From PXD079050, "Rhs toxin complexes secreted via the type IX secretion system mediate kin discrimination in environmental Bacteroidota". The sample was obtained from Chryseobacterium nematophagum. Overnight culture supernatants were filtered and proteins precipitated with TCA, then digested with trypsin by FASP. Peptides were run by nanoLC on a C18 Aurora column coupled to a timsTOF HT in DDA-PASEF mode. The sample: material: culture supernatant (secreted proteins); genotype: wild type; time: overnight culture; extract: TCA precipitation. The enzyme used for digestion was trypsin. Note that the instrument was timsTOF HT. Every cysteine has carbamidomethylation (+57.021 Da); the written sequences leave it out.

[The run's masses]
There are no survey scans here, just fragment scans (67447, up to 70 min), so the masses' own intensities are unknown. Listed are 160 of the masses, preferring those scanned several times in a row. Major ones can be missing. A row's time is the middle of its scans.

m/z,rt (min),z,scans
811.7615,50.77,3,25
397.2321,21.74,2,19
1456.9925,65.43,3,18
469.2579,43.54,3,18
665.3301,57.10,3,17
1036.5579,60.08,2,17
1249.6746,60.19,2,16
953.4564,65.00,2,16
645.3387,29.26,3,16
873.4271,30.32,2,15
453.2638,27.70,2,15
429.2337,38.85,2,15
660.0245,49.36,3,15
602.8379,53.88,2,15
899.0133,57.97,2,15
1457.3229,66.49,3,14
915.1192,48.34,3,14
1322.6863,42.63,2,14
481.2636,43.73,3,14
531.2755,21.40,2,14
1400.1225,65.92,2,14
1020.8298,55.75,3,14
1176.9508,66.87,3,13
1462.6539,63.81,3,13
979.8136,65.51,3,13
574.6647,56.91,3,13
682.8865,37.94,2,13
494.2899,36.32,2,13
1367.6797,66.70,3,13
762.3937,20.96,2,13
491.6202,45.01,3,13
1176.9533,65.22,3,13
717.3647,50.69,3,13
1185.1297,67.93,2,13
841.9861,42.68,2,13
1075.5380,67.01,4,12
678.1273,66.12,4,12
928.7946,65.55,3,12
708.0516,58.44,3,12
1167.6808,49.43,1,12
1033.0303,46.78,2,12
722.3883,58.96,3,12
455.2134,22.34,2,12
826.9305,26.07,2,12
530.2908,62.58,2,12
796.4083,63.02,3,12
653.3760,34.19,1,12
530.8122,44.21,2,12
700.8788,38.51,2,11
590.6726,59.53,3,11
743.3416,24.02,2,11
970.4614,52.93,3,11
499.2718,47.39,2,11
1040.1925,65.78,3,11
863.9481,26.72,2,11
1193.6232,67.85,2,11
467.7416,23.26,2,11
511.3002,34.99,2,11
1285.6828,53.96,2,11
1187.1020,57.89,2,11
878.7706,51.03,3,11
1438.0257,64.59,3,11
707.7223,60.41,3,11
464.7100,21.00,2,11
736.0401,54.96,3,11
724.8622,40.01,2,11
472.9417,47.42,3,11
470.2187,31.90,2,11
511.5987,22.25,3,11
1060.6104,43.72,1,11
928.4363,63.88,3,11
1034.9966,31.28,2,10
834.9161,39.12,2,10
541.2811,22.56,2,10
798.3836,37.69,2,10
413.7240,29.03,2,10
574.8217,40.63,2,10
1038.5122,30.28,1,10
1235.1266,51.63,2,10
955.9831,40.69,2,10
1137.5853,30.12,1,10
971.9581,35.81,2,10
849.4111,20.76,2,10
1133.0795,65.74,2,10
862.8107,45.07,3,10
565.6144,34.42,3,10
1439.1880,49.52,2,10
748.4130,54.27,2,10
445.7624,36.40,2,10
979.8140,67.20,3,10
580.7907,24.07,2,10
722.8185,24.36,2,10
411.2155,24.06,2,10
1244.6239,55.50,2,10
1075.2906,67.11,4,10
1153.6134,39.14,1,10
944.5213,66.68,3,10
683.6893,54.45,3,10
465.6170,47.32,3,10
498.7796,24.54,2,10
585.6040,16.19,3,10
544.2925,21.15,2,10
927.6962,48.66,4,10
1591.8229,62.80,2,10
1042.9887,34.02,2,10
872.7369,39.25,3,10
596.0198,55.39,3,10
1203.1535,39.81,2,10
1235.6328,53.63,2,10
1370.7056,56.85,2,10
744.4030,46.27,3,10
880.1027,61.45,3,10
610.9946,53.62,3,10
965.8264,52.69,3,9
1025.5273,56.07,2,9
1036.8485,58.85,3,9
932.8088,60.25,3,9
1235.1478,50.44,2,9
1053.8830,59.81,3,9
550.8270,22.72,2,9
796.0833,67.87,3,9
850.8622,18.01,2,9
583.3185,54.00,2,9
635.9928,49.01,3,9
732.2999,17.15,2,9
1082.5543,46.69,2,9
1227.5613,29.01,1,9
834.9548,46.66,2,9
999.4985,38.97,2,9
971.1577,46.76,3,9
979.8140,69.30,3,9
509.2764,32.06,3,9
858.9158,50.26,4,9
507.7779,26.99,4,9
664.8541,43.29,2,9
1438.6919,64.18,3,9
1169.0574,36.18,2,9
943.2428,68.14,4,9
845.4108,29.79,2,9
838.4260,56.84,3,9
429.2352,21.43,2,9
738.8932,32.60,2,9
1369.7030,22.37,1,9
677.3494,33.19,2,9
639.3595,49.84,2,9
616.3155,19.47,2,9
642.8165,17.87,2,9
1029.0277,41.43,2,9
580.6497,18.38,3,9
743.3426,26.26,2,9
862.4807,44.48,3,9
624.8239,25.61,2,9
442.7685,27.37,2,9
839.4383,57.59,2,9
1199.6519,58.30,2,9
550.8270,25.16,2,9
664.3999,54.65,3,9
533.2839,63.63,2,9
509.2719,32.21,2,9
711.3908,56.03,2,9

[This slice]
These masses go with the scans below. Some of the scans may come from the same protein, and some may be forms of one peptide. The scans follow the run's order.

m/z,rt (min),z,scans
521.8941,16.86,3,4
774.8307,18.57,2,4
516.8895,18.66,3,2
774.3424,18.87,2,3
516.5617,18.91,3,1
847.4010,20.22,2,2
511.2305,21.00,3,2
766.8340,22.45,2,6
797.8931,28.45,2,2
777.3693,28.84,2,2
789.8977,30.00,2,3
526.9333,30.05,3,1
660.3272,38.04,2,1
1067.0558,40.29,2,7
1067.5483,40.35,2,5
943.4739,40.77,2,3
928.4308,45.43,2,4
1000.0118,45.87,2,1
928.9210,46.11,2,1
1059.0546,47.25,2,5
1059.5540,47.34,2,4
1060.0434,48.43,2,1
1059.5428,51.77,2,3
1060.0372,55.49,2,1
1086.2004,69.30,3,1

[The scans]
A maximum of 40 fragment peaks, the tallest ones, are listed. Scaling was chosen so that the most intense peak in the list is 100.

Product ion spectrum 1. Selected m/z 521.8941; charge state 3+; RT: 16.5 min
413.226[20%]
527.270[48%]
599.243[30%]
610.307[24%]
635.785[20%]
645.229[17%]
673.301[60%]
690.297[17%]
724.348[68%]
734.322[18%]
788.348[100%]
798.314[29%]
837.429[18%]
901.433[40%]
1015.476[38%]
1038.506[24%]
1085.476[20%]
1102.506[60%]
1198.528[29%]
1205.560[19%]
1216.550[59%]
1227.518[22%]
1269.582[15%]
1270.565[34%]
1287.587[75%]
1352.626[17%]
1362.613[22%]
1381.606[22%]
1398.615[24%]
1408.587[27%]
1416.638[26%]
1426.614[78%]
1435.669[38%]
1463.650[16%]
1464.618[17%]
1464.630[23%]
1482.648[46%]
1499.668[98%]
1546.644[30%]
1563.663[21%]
Putative IDs:
1) M[+15.9949]EANSNLNM[+15.9949]NHTR (99%)
Peak assignments: y3 413.226, y4 527.270, y6 788.348, y7 901.433, y8 1015.476, y9 1102.506, y10 1216.550, y11 1287.587, y12 1416.638, y5-CH4SO 610.307, y6-CH4SO 724.348, y7-CH4SO 837.429, y9-CH4SO 1038.506, y9-NH3 1085.476, y11-H2O 1269.582, y11-NH3 1270.565, y11-NH3²⁺ 635.785, y12-CH4SO 1352.626, y12-H2O 1398.615, b6-CH4SO 599.243, b6-H2O 645.229, p 1563.663

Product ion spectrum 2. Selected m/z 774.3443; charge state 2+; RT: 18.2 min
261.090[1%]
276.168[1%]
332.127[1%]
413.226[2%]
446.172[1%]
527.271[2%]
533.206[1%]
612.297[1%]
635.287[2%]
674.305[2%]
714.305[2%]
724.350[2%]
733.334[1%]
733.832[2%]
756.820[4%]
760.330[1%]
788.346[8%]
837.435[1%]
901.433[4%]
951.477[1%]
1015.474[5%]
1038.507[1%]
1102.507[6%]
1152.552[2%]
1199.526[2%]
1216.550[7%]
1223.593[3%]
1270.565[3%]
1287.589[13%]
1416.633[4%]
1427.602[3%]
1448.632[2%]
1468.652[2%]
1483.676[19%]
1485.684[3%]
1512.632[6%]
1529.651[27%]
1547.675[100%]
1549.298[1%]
Compared with scan 1, the neutral mass is about 15.99 Da lighter. Shared peaks include scan 1's y4, y6, y7, y8, y9, y10, y11 and y12.
Putative IDs:
1) MEANSNLNM[+15.9949]NHTR (99%)
Peak assignments: y2 276.168, y3 413.226, y4 527.271, y5 674.305, y6 788.346, y7 901.433, y8 1015.474, y9 1102.507, y10 1216.550, y11 1287.589, y12 1416.633, b2 261.090, b3 332.127, b4 446.172, b5 533.206, b7 760.330, y6-CH4SO 724.350, y7-CH4SO 837.435, y8-CH4SO 951.477, y9-CH4SO 1038.507, y10-CH4SO 1152.552, y10-NH3 1199.526, y11-CH4SO 1223.593, y11-NH3 1270.565, y11-H2O²⁺ 635.287, p 1547.675

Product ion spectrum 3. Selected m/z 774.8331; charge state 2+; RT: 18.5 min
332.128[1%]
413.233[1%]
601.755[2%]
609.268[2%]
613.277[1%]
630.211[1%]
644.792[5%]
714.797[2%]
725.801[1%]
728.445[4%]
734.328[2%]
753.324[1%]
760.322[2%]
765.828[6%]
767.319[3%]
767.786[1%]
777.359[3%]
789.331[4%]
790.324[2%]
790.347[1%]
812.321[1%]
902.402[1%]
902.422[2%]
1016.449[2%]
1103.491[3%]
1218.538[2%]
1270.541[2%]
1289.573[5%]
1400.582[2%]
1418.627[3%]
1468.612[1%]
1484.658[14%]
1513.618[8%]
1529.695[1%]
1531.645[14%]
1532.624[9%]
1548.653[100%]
Against scan 2, this peptide measures about 0.98 Da heavier. Recurring here: scan 2's b3, b7 and y3. Shifted by that mass: that scan's y6 to 789.331, y7 to 902.422, y8 to 1016.449, y9 to 1103.491.
Putative IDs:
1) MEANSNLNM[+15.9949]N[+0.9840]HTR (65%)
2) MEANSNLN[+0.9840]M[+15.9949]NHTR (30%)
The fragments leave the site open.
Peak assignments (best match): y3 413.233, y6 789.331, y7 902.422, y8 1016.449, y9 1103.491, y10²⁺ 609.268, y11²⁺ 644.792, b3 332.128, b7 760.322, y11-H2O 1270.541, y12-NH3 1400.582, b6-NH3 630.211, p-H2O²⁺ 765.828, p 1548.653

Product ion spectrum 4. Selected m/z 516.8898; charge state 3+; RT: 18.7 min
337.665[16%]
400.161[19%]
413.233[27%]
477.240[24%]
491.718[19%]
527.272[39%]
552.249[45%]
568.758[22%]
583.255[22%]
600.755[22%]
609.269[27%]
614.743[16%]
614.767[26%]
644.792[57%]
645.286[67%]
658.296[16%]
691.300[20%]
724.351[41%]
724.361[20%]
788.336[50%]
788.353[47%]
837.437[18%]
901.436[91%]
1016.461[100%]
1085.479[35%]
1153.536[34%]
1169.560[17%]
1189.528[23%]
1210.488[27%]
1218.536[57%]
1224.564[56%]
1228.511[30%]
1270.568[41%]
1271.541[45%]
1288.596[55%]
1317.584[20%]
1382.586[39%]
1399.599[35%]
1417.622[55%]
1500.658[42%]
Relative to scan 2, the neutral mass is about 0.97 Da heavier. Recurring here: that scan's y3, y4, y6 and y7. Shifted by that mass: that scan's y8 to 1016.461, y12 to 1417.622.
Putative IDs:
1) MEANSN[+0.9840]LNM[+15.9949]NHTR (98%)
Peak assignments: y3 413.233, y4 527.272, y6 788.353, y7 901.436, y8 1016.461, y9²⁺ 552.249, y10²⁺ 609.269, y11²⁺ 644.792, y12 1417.622, y6-CH4SO 724.351, y7-CH4SO 837.437, y9-H2O 1085.479, y10-CH4SO 1153.536, y10-NH3²⁺ 600.755, y11-H2O 1270.568, y11-NH3 1271.541, y12-H2O 1399.599

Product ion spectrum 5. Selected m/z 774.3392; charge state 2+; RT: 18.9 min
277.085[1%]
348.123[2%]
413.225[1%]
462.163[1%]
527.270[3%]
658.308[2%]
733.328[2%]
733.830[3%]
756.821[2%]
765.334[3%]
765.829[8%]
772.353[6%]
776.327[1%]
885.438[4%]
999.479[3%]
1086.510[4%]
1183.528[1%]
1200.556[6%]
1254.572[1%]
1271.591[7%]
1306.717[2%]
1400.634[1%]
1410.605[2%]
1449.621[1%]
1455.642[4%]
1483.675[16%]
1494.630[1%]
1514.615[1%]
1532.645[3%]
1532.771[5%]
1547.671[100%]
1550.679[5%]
Relative to scan 1, the neutral mass is about 16.00 Da lighter. The peaks in common include scan 1's y3 and y4. Moved by the same mass: that scan's y6 to 772.353, y7 to 885.438, y8 to 999.479, y9 to 1086.510, y10 to 1200.556.
Putative IDs:
1) M[+15.9949]EANSNLNMNHTR (99%)
Peak assignments: y3 413.225, y4 527.270, y5 658.308, y6 772.353, y7 885.438, y8 999.479, y9 1086.510, y10 1200.556, y11 1271.591, y12 1400.634, b2 277.085, b3 348.123, b4 462.163, b7 776.327, y10-NH3 1183.528, y11-NH3 1254.572, p-H2O²⁺ 765.334, p-NH3²⁺ 765.829, p 1547.671

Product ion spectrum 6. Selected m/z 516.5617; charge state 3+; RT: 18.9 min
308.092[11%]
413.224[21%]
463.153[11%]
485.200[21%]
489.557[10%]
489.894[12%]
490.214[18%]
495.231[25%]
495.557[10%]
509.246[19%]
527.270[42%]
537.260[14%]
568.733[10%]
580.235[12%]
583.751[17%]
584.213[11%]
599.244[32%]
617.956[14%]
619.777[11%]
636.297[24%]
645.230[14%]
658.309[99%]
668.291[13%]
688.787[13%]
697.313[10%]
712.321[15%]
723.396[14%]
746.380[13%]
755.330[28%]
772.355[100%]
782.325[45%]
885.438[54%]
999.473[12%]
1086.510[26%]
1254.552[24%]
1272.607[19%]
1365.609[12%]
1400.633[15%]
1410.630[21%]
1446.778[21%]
Same neutral mass as scan 5, in a different charge state and at about the same time. The peaks in common include scan 5's y3, y4, y5, y6, y7, y8, y9 and y12.
Putative IDs:
1) M[+15.9949]EANSNLNMNHTR (99%)
Peak assignments: y3 413.224, y4 527.270, y5 658.309, y6 772.355, y7 885.438, y8 999.473, y9 1086.510, y11²⁺ 636.297, y12 1400.633, y6-NH3 755.330, y11-NH3 1254.552, b5-CH4SO 485.200, b6-CH4SO 599.244, b6-H2O 645.230, b7-CH4SO 712.321, p-CH4SO³⁺ 495.231

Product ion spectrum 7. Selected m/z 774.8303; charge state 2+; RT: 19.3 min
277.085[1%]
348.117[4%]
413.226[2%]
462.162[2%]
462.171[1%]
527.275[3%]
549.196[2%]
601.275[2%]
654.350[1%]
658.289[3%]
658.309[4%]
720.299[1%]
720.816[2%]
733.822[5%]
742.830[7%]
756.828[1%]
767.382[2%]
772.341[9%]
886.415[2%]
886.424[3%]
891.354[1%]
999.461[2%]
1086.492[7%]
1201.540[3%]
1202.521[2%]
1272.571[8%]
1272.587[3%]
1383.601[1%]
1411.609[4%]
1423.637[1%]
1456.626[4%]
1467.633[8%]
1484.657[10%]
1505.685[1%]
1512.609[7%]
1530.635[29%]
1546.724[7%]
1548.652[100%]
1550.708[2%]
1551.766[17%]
Compared with scan 5, this peptide measures about 0.98 Da heavier. Shared peaks include scan 5's b2, b3, b4, y3, y4 and y5. Shifted by that mass: scan 5's y7 to 886.424, y10 to 1201.540, y11 to 1272.571.
Putative IDs:
1) M[+15.9949]EANSNLN[+0.9840]MNHTR (50%)
2) M[+15.9949]EANSN[+0.9840]LNMNHTR (15%)
The fragments leave the site open.
Peak assignments (best match): y3 413.226, y4 527.275, y5 658.309, y7 886.424, y10 1201.540, y10²⁺ 601.275, y11 1272.571, b2 277.085, b3 348.117, b4 462.162, b5 549.196, b8 891.354, y12-H2O 1383.601, p-CH4SO²⁺ 742.830, p 1548.652

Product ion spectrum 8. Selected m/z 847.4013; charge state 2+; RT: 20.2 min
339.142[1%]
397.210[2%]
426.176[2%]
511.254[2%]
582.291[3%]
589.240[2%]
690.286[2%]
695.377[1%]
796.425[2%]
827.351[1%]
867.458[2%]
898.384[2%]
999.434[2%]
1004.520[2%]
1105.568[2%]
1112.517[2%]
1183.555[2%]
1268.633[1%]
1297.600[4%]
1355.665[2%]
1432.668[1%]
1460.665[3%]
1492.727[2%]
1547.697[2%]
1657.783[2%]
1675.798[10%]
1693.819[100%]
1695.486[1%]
Putative IDs:
1) GGSHSYTHATIANYSK (99%)
Peak assignments: y3 397.210, y4 511.254, y5 582.291, y6 695.377, y7 796.425, y8 867.458, y9 1004.520, y10 1105.568, y11 1268.633, y12 1355.665, y13 1492.727, b4 339.142, b5 426.176, b6 589.240, b7 690.286, b8 827.351, b9 898.384, b10 999.434, b11 1112.517, b12 1183.555, b13 1297.600, b14 1460.665, b15 1547.697, a14 1432.668

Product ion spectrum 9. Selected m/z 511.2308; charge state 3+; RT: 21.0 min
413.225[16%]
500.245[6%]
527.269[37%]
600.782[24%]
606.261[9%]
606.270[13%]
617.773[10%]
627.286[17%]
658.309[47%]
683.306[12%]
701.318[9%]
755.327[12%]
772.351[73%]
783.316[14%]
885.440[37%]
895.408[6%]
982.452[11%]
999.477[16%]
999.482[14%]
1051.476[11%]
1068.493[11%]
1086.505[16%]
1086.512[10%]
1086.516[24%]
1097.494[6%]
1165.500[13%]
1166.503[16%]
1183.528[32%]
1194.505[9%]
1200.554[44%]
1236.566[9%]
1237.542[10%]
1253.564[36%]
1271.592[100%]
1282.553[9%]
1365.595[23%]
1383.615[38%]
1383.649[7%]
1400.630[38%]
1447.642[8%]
Relative to scan 6, this peptide measures about 15.99 Da lighter. Recurring here: that scan's y3, y4, y5, y6, y7, y8, y9 and y12.
Putative IDs:
1) MEANSNLNMNHTR (99%)
Peak assignments: y3 413.225, y4 527.269, y5 658.309, y6 772.351, y7 885.440, y8 999.477, y8²⁺ 500.245, y9 1086.512, y10 1200.554, y10²⁺ 600.782, y11 1271.592, y12 1400.630, y6-NH3 755.327, y8-NH3 982.452, y9-H2O 1068.493, y10-NH3 1183.528, y12-NH3 1383.615

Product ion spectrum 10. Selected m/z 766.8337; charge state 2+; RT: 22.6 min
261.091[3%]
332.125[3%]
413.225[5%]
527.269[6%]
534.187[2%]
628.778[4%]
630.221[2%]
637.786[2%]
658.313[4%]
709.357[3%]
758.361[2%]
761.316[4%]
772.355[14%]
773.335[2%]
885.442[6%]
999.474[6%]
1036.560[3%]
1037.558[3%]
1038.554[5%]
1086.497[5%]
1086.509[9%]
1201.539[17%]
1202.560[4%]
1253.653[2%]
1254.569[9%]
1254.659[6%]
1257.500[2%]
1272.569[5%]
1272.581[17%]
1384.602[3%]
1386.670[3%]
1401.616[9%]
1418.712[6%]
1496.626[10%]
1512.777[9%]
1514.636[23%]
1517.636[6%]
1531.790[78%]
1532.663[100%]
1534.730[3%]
Compared with scan 9, this peptide measures about 0.98 Da heavier. The peaks in common include that scan's y3, y4, y5, y6, y7, y8 and y9. Shifted by that mass: scan 9's y10 to 1201.539, y11 to 1272.581, y12 to 1401.616.
Putative IDs:
1) MEAN[+0.9840]SNLNMNHTR (99%)
Peak assignments: y3 413.225, y4 527.269, y5 658.313, y6 772.355, y7 885.442, y8 999.474, y9 1086.509, y10 1201.539, y11 1272.581, y12 1401.616, b2 261.091, b3 332.125, b5 534.187, b7 761.316, b11 1257.500, y11-H2O 1254.569, y12-NH3 1384.602, b6-H2O 630.221, p 1532.663

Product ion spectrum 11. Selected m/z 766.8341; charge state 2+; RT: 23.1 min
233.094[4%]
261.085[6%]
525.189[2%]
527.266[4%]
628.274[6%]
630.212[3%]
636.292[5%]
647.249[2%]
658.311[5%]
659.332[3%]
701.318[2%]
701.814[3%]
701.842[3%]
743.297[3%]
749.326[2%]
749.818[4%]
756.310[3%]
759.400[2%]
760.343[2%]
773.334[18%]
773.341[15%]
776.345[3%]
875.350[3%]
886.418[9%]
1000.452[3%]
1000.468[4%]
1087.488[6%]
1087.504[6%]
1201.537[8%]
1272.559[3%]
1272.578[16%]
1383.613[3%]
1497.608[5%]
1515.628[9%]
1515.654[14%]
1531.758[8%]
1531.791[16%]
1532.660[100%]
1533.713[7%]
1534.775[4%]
Same precursor as scan 10. A modification may sit on another residue here, which would move the fragments between the two sites. The peaks in common include scan 10's y4, y5, y10 and y11.
Putative IDs:
1) MEANSNLN[+0.9840]MNHTR (99%)
Peak assignments: y4 527.266, y5 658.311, y6 773.334, y7 886.418, y8 1000.468, y9 1087.488, y10 1201.537, y11 1272.578, y12²⁺ 701.318, b6 647.249, b7 760.343, b8 875.350, y6-NH3 756.310, y11-NH3²⁺ 628.274, y12-H2O 1383.613, b6-NH3 630.212, b7-NH3 743.297, a2 233.094, p 1532.660, y12²⁺ 13C 701.814

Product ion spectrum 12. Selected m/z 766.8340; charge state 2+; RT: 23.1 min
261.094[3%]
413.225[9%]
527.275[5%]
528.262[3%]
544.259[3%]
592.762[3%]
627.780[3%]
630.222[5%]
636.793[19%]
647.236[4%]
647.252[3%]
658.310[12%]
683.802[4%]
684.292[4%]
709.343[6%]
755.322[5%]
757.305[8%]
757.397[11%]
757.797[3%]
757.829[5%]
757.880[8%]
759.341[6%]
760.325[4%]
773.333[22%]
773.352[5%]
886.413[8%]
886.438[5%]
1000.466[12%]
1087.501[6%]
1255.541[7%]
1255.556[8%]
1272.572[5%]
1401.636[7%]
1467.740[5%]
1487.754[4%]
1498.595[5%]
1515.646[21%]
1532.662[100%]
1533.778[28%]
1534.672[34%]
Same precursor as scan 11 and at about the same time. Shared peaks include scan 11's b7, y4, y5, y6, y7, y8, y9 and y11.
Putative IDs:
1) MEANSNLN[+0.9840]MNHTR (95%)
Peak assignments: y3 413.225, y4 527.275, y5 658.310, y6 773.333, y7 886.413, y8 1000.466, y9 1087.501, y9²⁺ 544.259, y11 1272.572, y11²⁺ 636.793, y12 1401.636, b2 261.094, b6 647.252, b7 760.325, y6-H2O 755.322, y10-NH3²⁺ 592.762, y11-NH3 1255.556, y11-H2O²⁺ 627.780, b6-NH3 630.222, p-H2O²⁺ 757.829, p 1532.662

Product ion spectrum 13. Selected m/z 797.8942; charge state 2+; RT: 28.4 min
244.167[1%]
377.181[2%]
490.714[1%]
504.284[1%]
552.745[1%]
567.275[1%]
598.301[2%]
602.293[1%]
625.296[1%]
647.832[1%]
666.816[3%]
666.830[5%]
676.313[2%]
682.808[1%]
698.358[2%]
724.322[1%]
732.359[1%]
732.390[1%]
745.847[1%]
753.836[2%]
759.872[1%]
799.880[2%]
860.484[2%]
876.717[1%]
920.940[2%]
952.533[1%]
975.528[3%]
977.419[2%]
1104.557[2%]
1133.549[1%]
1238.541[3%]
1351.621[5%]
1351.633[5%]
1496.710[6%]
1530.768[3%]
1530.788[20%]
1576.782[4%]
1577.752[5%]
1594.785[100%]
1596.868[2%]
Putative IDs:
1) VYNNEDKDIM[+15.9949]IPK (90%)
Peak assignments: y2 244.167, y4 504.284, y6 732.390, y7 860.484, y8 975.528, y9 1104.557, y11²⁺ 666.830, b3 377.181, b10 1238.541, b11 1351.621, b11²⁺ 676.313, p 1594.785

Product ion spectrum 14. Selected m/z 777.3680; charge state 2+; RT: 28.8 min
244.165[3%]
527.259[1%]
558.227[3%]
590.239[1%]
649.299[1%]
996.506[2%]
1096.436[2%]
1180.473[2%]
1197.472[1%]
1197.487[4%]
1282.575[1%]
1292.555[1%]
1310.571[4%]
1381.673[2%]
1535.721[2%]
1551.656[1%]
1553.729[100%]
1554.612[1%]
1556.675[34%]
Putative IDs:
1) GDRNDPYYDTIPK (90%)
Peak assignments: y2 244.165, y8 996.506, y11 1381.673, b5 558.227, b9 1096.436, b10 1197.487, b11 1310.571, b10-NH3 1180.473, b10-H2O²⁺ 590.239, b11-H2O 1292.555, a11 1282.575, p 1553.729

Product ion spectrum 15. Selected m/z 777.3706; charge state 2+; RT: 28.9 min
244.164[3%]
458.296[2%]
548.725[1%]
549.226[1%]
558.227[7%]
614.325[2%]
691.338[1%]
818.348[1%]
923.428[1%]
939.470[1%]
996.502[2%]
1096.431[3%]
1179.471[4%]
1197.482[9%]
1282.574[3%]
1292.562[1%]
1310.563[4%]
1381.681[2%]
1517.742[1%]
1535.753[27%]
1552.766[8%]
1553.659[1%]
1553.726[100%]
The same precursor as scan 14 and at about the same time. The peaks in common include that scan's b5, b9, b10, b11, y2, y8 and y11.
Putative IDs:
1) GDRNDPYYDTIPK (99%)
Peak assignments: y2 244.164, y4 458.296, y8 996.502, y11 1381.681, y11²⁺ 691.338, b5 558.227, b7 818.348, b9 1096.431, b9²⁺ 548.725, b10 1197.482, b11 1310.563, b10-H2O 1179.471, b11-H2O 1292.562, a11 1282.574, p 1553.726, b9²⁺ 13C 549.226

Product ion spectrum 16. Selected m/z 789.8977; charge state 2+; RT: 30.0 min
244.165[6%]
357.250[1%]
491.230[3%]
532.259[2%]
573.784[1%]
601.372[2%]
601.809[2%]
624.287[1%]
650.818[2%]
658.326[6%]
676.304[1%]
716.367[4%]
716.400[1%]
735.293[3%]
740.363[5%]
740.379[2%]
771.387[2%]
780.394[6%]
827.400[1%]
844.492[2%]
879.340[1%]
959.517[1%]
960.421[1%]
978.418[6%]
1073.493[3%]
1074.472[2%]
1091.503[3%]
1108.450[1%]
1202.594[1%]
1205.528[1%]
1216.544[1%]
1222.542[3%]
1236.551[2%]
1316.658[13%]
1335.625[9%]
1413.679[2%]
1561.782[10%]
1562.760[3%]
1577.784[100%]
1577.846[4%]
Against scan 13, the neutral mass is about 15.99 Da lighter. Recurring here: scan 13's y2. Moved by the same mass: that scan's b10 to 1222.542, b11 to 1335.625, y6 to 716.400, y7 to 844.492, y8 to 959.517.
Putative IDs:
1) VYNNEDKDIMIPK (99%)
Peak assignments: y2 244.165, y3 357.250, y5 601.372, y6 716.400, y7 844.492, y8 959.517, y10 1202.594, y10²⁺ 601.809, y11 1316.658, y12²⁺ 740.363, b4 491.230, b6 735.293, b8 978.418, b9 1091.503, b10 1222.542, b11 1335.625, b9-H2O 1073.493, b9-NH3 1074.472, b10-NH3 1205.528

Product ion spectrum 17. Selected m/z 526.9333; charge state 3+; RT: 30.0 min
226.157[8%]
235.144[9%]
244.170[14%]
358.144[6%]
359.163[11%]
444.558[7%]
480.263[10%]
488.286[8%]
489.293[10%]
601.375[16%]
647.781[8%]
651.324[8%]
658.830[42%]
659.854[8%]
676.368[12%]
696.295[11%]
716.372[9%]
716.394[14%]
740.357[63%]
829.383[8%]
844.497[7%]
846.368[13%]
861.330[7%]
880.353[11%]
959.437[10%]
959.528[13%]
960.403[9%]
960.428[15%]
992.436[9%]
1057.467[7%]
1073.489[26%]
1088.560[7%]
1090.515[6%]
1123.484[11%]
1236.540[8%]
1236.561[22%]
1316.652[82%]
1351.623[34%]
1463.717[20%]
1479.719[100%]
Same neutral mass as scan 16, in a different charge state and at about the same time. Shared peaks include that scan's y2, y5, y6, y7, y8, y11 and y12²⁺.
Putative IDs:
1) VYNNEDKDIMIPK (99%)
Peak assignments: y2 244.170, y4 488.286, y5 601.375, y6 716.394, y7 844.497, y8 959.528, y8²⁺ 480.263, y9 1088.560, y11 1316.652, y11²⁺ 658.830, y12 1479.719, y12²⁺ 740.357, y2-H2O 226.157, b7-NH3 846.368, b8-H2O 960.403, b9-H2O 1073.489, a2 235.144

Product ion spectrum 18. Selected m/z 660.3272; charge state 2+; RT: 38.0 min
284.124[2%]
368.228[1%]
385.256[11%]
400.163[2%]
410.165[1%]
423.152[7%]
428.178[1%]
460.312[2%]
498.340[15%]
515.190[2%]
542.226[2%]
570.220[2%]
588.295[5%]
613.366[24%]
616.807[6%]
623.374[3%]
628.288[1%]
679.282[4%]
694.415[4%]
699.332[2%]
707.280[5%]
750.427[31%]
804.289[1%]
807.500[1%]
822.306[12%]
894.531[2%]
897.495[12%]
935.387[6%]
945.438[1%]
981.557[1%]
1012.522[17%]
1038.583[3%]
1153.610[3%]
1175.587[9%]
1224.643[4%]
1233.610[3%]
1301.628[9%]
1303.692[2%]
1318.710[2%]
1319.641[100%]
Putative IDs:
1) SGYDFHDIPLR (99%)
Peak assignments: y3 385.256, y4 498.340, y5 613.366, y6 750.427, y7 897.495, y8 1012.522, y9 1175.587, y9²⁺ 588.295, y10²⁺ 616.807, b4 423.152, b5 570.220, b6 707.280, b7 822.306, b8 935.387, y3-NH3 368.228, b7-H2O 804.289, a5 542.226, a6 679.282, p 1319.641, internal DFH 400.163, internal DFHD 515.190

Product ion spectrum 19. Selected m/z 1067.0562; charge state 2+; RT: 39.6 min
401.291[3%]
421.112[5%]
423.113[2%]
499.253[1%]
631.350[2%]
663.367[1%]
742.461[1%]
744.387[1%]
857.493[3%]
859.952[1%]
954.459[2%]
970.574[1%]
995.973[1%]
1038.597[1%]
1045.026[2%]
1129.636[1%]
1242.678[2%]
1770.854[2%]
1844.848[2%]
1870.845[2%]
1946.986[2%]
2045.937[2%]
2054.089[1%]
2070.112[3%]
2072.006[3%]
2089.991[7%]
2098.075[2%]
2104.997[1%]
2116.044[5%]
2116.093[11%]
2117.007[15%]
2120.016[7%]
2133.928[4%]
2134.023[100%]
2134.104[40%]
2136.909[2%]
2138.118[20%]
Putative IDs:
1) VSTGATLNM[+15.9949]NGTLDNQVIIR (90%)
Peak assignments: y3 401.291, y6 742.461, y7 857.493, y8 970.574, y11 1242.678, y18 1946.986, b8 744.387, b6-H2O 499.253

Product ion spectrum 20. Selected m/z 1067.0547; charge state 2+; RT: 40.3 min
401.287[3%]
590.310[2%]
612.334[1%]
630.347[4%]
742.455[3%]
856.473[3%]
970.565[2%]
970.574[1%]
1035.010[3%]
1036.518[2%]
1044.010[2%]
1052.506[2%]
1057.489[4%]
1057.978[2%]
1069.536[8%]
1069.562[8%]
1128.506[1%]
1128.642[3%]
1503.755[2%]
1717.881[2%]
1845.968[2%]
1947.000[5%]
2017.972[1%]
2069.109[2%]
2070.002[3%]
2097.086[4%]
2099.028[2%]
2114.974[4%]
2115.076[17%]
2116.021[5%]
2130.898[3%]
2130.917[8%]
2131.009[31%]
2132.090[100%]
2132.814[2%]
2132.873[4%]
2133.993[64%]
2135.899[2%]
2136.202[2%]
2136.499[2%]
Same precursor as scan 19. Recurring here: that scan's y3, y6, y8 and y18.
Putative IDs:
1) VSTGATLNM[+15.9949]NGTLDNQVIIR (90%)
Peak assignments: y3 401.287, y6 742.455, y8 970.565, y10 1128.642, y13 1503.755, y15 1717.881, y17 1845.968, y18 1947.000, b7 630.347, b7-H2O 612.334

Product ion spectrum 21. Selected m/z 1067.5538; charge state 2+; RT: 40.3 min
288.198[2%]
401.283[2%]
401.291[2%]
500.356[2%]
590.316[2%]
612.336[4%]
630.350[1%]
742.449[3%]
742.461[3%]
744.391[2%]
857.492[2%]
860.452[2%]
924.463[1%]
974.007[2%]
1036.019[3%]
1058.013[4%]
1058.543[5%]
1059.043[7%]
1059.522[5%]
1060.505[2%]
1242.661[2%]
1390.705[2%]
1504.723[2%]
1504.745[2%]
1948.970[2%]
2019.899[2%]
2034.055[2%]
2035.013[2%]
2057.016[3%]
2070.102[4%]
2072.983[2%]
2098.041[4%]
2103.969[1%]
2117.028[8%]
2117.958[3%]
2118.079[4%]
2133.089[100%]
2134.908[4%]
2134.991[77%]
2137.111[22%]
Relative to scan 19, this peptide measures about 1.00 Da heavier. Shared peaks include scan 19's b8, y3, y6 and y7.
Putative IDs:
1) VSTGATLNM[+15.9949]N[+0.9840]GTLDNQVIIR (75%)
2) VSTGATLNM[+15.9949]NGTLDNQVIIR via the M+1 peak (10%)
A deamidated peptide is hard to tell from a heavier isotope of the unmodified one.
Peak assignments (best match): y3 401.283, y4 500.356, y6 742.461, y7 857.492, y12 1390.705, y13 1504.745, y19 2035.013, b7 630.350, b8 744.391, b7-H2O 612.336, p-H2O²⁺ 1058.543, p-NH3²⁺ 1059.043

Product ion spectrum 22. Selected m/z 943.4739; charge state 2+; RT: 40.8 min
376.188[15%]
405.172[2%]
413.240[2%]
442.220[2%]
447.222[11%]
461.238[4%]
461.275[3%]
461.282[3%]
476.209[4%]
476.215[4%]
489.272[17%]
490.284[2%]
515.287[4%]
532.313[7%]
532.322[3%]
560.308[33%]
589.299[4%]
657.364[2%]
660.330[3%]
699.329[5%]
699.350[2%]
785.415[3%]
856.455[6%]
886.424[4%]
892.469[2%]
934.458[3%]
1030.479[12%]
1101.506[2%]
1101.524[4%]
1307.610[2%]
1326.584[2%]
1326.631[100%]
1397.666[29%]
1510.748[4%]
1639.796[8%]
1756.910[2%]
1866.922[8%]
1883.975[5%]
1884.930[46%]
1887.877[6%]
Putative IDs:
1) FVEIAPQASGPEAIADDR (99%)
Peak assignments: y3 405.172, y4 476.209, y5 589.299, y6 660.330, y8 886.424, y10 1030.479, y11 1101.524, y13 1326.631, y14 1397.666, y14²⁺ 699.329, y15 1510.748, y16 1639.796, b3 376.188, b4 489.272, b5 560.308, b6 657.364, b7 785.415, b8 856.455, a4 461.275, a5 532.313, p-H2O²⁺ 934.458, internal VEIA 413.240

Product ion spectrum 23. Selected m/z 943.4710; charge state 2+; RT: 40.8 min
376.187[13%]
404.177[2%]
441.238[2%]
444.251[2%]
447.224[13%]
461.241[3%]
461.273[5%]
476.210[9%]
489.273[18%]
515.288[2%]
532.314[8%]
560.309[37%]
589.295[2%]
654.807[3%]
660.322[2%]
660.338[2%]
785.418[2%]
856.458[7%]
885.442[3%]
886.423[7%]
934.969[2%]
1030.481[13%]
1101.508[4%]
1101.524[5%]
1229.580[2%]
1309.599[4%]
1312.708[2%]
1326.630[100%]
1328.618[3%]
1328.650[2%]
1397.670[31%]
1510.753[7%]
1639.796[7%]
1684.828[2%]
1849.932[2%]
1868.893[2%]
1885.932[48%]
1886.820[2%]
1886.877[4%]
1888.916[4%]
The same precursor as scan 22 and at about the same time. Shared peaks include that scan's y6, y8, y10, y11, y13, y14, y15 and y16.
Putative IDs:
1) FVEIAPQASGPEAIADDR (99%)
Peak assignments: y4 476.210, y5 589.295, y6 660.338, y8 886.423, y10 1030.481, y11 1101.524, y12 1229.580, y13 1326.630, y14 1397.670, y15 1510.753, y16 1639.796, b3 376.187, b4 489.273, b5 560.309, b7 785.418, b8 856.458, y13-NH3 1309.599, y13-H2O²⁺ 654.807, a4 461.273, a5 532.314, p 1885.932

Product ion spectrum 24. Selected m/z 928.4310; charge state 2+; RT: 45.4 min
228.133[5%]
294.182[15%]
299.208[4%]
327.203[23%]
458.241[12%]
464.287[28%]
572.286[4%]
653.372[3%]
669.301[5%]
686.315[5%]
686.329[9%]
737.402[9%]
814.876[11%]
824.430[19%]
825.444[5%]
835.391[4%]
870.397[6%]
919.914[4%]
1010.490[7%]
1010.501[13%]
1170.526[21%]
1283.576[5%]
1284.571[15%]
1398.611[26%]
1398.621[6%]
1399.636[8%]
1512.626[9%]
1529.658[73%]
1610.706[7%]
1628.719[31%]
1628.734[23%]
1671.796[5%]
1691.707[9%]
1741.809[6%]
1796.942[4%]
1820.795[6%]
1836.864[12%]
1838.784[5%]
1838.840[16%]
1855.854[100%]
Putative IDs:
1) NLVMNNCGESCIGIFK (99%)
Peak assignments: y2 294.182, y4 464.287, y6 737.402, y7 824.430, y9 1010.501, y10 1170.526, y11 1284.571, y12 1398.611, y13 1529.658, y14 1628.719, y14²⁺ 814.876, y15 1741.809, b2 228.133, b3 327.203, b4 458.241, b5 572.286, b6 686.329, y13-NH3 1512.626, y14-H2O 1610.706, b6-NH3 669.301, a3 299.208, p-NH3²⁺ 919.914, p 1855.854

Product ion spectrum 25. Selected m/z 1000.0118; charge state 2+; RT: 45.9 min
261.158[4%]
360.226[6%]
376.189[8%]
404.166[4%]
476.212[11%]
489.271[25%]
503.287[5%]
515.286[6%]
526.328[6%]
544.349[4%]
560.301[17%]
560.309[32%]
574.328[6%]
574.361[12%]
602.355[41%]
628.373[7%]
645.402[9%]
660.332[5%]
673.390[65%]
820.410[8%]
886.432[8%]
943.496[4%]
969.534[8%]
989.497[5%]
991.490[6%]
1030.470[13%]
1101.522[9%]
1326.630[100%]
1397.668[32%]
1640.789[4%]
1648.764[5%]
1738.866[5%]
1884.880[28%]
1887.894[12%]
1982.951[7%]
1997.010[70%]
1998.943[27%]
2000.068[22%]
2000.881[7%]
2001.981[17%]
Compared with scan 22, this peptide measures about 113.08 Da heavier. Shared peaks include scan 22's y4, y6, y8, y10, y11, y13 and y14. Shifted by that mass: scan 22's b3 to 489.271 (b4 here), b4 to 602.355 (b5 here), b5 to 673.390 (b6 here), b8 to 969.534 (b9 here).
Putative IDs:
1) IFVEIAPQASGPEAIADDR (99%)
Peak assignments: y4 476.212, y6 660.332, y8 886.432, y10 1030.470, y11 1101.522, y13 1326.630, y14 1397.668, y16²⁺ 820.410, y17 1738.866, b2 261.158, b3 360.226, b4 489.271, b5 602.355, b6 673.390, b9 969.534, a5 574.361, a6 645.402, p-NH3²⁺ 991.490, internal FVE 376.189

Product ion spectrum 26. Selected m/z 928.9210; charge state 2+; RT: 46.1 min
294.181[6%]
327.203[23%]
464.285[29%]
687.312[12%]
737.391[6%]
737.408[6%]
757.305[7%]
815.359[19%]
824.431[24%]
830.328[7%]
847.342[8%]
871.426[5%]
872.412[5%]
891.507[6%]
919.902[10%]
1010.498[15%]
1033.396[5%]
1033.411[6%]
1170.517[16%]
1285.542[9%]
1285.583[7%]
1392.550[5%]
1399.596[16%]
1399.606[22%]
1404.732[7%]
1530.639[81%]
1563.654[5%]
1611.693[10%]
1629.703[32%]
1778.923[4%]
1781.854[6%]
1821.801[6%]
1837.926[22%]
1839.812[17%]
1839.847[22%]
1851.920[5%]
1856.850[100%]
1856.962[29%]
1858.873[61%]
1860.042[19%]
Compared with scan 24, this peptide measures about 0.98 Da heavier. Recurring here: scan 24's b3, y2, y4, y6, y7, y9 and y10. Shifted by that mass: scan 24's b6 to 687.312, y11 to 1285.542, y12 to 1399.596, y13 to 1530.639, y14 to 1629.703.
Putative IDs:
1) NLVMNN[+0.9840]CGESCIGIFK (85%)
2) NLVMN[+0.9840]NCGESCIGIFK (10%)
The fragments leave the site open.
Peak assignments (best match): y2 294.181, y4 464.285, y6 737.408, y7 824.431, y9 1010.498, y10 1170.517, y11 1285.542, y12 1399.596, y13 1530.639, y14 1629.703, y14²⁺ 815.359, b3 327.203, b6 687.312, b7 847.342, b9 1033.411, b14 1563.654, y13-NH3²⁺ 757.305, y14-H2O 1611.693

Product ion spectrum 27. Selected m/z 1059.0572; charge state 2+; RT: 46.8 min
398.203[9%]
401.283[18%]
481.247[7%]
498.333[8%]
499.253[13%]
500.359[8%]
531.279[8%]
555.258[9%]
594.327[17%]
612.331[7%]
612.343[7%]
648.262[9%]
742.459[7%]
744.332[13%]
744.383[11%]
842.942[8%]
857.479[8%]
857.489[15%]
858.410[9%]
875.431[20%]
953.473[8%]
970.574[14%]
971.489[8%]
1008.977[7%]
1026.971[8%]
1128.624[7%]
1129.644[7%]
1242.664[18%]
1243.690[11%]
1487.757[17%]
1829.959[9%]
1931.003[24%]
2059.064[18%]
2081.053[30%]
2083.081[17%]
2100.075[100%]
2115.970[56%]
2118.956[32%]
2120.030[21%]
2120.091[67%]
Against scan 20, this peptide measures about 15.99 Da lighter. Shared peaks include that scan's y3, y6, y8 and y10. Moved by the same mass: scan 20's y13 to 1487.757, y17 to 1829.959, y18 to 1931.003.
Putative IDs:
1) VSTGATLNMNGTLDNQVIIR (99%)
Peak assignments: y3 401.283, y4 500.359, y6 742.459, y7 857.479, y8 970.574, y10 1128.624, y11 1242.664, y13 1487.757, y17 1829.959, y18 1931.003, b8 744.383, b9 875.431, y15-NH3²⁺ 842.942, b5-H2O 398.203, b6-H2O 499.253, b7-H2O 612.331, b9-NH3 858.410

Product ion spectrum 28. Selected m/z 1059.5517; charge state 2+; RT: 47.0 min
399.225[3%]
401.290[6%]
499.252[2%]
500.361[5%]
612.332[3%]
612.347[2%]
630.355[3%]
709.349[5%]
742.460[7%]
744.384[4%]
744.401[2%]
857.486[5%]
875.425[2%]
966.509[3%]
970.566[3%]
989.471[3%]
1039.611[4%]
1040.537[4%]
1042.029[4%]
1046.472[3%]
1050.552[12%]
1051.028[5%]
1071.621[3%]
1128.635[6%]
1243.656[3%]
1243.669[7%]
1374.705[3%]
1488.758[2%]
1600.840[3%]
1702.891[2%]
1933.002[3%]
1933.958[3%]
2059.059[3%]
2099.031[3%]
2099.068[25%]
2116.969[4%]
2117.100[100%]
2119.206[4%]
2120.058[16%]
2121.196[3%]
Compared with scan 27, the neutral mass is about 0.99 Da heavier. Shared peaks include scan 27's b8, b9, y3, y4, y6, y7, y8 and y10. Moved by the same mass: that scan's y11 to 1243.669, y13 to 1488.758.
Putative IDs:
1) VSTGATLNMN[+0.9840]GTLDNQVIIR (98%)
Peak assignments: y3 401.290, y4 500.361, y6 742.460, y7 857.486, y8 970.566, y9 1071.621, y10 1128.635, y11 1243.669, y12 1374.705, y13 1488.758, y15 1702.891, y18²⁺ 966.509, b7 630.355, b8 744.384, b9 875.425, b6-H2O 499.252, b7-H2O 612.332, p-H2O²⁺ 1050.552, p-NH3²⁺ 1051.028

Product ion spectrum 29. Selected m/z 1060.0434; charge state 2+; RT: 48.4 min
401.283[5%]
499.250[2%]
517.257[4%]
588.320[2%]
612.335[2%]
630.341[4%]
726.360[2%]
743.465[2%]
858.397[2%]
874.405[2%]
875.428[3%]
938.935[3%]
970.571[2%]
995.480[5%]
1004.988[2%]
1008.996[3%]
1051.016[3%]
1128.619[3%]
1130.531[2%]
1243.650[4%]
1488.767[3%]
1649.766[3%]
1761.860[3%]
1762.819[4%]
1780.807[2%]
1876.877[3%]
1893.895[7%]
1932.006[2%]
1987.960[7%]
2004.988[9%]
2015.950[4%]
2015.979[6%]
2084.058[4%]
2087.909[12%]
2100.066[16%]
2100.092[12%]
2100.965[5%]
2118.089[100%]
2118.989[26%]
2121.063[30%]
Putative IDs:
1) VSTGATLNMN[+0.9840]GTLDNQVIIR via the M+1 peak (80%)
2) VSTGATLN[+0.9840]MN[+0.9840]GTLDNQVIIR (5%)
A deamidated peptide is hard to tell from a heavier isotope of the unmodified one.
Peak assignments (best match): y3 401.283, y8 970.571, y10 1128.619, y11 1243.650, y13 1488.767, y18 1932.006, b6 517.257, b7 630.341, b9 875.428, b6-H2O 499.250, b7-H2O 612.335, b8-H2O 726.360, b9-NH3 858.397, b12-H2O 1130.531, p-NH3²⁺ 1051.016

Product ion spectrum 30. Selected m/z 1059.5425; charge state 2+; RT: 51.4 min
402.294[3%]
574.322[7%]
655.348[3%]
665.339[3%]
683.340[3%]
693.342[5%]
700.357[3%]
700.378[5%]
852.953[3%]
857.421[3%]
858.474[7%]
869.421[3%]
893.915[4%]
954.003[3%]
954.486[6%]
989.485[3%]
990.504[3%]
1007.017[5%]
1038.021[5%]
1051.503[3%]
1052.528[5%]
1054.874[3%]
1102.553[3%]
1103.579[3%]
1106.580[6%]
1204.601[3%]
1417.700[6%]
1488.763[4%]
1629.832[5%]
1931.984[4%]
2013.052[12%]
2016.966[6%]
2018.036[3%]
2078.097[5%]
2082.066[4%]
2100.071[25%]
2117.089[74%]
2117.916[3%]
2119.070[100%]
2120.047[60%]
Putative IDs:
1) VSTGATLNMNGTLDNQ[+0.9840]VIIR (25%)
2) VSTGATLNMNGTLDN[+0.9840]QVIIR (20%)
The fragments leave the site open.
Peak assignments (best match): y7 858.474, y13 1488.763, y18 1931.984, b10 989.485, b9-H2O 857.421

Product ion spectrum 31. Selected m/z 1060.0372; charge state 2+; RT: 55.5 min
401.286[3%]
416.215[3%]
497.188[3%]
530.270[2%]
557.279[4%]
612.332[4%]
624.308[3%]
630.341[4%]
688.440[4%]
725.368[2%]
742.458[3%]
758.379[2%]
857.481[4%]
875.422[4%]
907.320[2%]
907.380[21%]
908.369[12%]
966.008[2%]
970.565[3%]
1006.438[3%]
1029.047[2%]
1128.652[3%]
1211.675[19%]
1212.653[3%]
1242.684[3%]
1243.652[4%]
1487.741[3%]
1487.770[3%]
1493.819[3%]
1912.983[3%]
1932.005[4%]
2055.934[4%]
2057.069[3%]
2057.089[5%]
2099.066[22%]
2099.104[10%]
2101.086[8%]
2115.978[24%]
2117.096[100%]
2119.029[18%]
Putative IDs:
1) VSTGATLNMN[+0.9840]GTLDNQVIIR via the M+1 peak (75%)
2) VSTGATLN[+0.9840]MN[+0.9840]GTLDNQVIIR (10%)
A deamidated peptide is hard to tell from a heavier isotope of the unmodified one.
Peak assignments (best match): y3 401.286, y6 742.458, y7 857.481, y8 970.565, y10 1128.652, y11 1243.652, y18 1932.005, b5 416.215, b7 630.341, b9 875.422, b7-H2O 612.332

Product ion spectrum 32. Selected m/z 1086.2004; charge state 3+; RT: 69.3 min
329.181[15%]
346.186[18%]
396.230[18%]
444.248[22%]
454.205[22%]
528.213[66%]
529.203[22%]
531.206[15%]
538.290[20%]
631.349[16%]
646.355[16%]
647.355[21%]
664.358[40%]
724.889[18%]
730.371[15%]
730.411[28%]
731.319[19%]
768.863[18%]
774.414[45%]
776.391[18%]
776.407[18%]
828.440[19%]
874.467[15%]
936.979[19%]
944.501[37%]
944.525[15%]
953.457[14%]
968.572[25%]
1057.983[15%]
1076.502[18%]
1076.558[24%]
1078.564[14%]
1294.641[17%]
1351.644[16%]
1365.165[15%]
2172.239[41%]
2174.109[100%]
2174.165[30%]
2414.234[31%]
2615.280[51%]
Putative IDs:
1) [-17.0265]-QTNAMISNSFIHTFQEFGIYAVESIVNGR (60%)
Peak assignments: y3 346.186, y7 774.414, y9 944.525, y21 2414.234, y23 2615.280, b5 529.203

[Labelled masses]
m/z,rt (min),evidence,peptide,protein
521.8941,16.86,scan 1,M[+15.9949]EANSNLNM[+15.9949]NHTR,Right-handed parallel beta-helix repeat-containing protein (A0A3M7L648)
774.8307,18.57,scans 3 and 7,MEANSNLNM[+15.9949]N[+0.9840]HTR (site uncertain),Right-handed parallel beta-helix repeat-containing protein (A0A3M7L648)
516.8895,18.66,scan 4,MEANSN[+0.9840]LNM[+15.9949]NHTR,Right-handed parallel beta-helix repeat-containing protein (A0A3M7L648)
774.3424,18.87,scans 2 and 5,MEANSNLNM[+15.9949]NHTR,Right-handed parallel beta-helix repeat-containing protein (A0A3M7L648)
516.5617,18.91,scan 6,M[+15.9949]EANSNLNMNHTR,Right-handed parallel beta-helix repeat-containing protein (A0A3M7L648)
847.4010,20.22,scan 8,GGSHSYTHATIANYSK,Right-handed parallel beta-helix repeat-containing protein (A0A3M7L648)
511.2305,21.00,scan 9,MEANSNLNMNHTR,Right-handed parallel beta-helix repeat-containing protein (A0A3M7L648)
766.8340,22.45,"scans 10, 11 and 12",MEAN[+0.9840]SNLNMNHTR,Right-handed parallel beta-helix repeat-containing protein (A0A3M7L648)
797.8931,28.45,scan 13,VYNNEDKDIM[+15.9949]IPK,Right-handed parallel beta-helix repeat-containing protein (A0A3M7L648)
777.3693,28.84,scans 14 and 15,GDRNDPYYDTIPK,Right-handed parallel beta-helix repeat-containing protein (A0A3M7L648)
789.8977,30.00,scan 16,VYNNEDKDIMIPK,Right-handed parallel beta-helix repeat-containing protein (A0A3M7L648)
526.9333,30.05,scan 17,VYNNEDKDIMIPK,Right-handed parallel beta-helix repeat-containing protein (A0A3M7L648)
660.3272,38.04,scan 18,SGYDFHDIPLR,Right-handed parallel beta-helix repeat-containing protein (A0A3M7L648)
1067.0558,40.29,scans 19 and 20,VSTGATLNM[+15.9949]NGTLDNQVIIR,Right-handed parallel beta-helix repeat-containing protein (A0A3M7L648)
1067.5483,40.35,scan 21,VSTGATLNM[+15.9949]N[+0.9840]GTLDNQVIIR (uncertain),Right-handed parallel beta-helix repeat-containing protein (A0A3M7L648)
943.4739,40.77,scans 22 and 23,FVEIAPQASGPEAIADDR,Right-handed parallel beta-helix repeat-containing protein (A0A3M7L648)
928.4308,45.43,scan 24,NLVMNNCGESCIGIFK,Right-handed parallel beta-helix repeat-containing protein (A0A3M7L648)
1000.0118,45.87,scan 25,IFVEIAPQASGPEAIADDR,Right-handed parallel beta-helix repeat-containing protein (A0A3M7L648)
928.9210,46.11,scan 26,NLVMNN[+0.9840]CGESCIGIFK (site uncertain),Right-handed parallel beta-helix repeat-containing protein (A0A3M7L648)
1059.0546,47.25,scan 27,VSTGATLNMNGTLDNQVIIR,Right-handed parallel beta-helix repeat-containing protein (A0A3M7L648)
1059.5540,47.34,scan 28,VSTGATLNMN[+0.9840]GTLDNQVIIR,Right-handed parallel beta-helix repeat-containing protein (A0A3M7L648)
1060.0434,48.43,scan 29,VSTGATLNMN[+0.9840]GTLDNQVIIR via the M+1 peak (uncertain),Right-handed parallel beta-helix repeat-containing protein (A0A3M7L648)
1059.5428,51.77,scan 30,VSTGATLNMNGTLDNQ[+0.9840]VIIR (only a guess),"Right-handed parallel beta-helix repeat-containing protein (A0A3M7L648), if the peptide is right"
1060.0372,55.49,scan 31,VSTGATLNMN[+0.9840]GTLDNQVIIR via the M+1 peak (uncertain),Right-handed parallel beta-helix repeat-containing protein (A0A3M7L648)
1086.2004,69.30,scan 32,[-17.0265]-QTNAMISNSFIHTFQEFGIYAVESIVNGR (uncertain),"Right-handed parallel beta-helix repeat-containing protein (A0A3M7L648), if the peptide is right"

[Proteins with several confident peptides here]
- Scans 1, 2, 3, 4, 5, 6, 8, 9, 10, 11, 12, 13, 14, 15, 16, 17, 18, 19, 20, 21, 22, 23, 24, 25, 26, 27, 28, 29 and 31: 9 peptides of Right-handed parallel beta-helix repeat-containing protein (D1632_18045, A0A3M7L648). These scans cover residues 59-71, 90-100, 107-125, 203-235, 242-254 and 295-326 of its 469 residues. Scans 7, 30 and 32 may belong here too.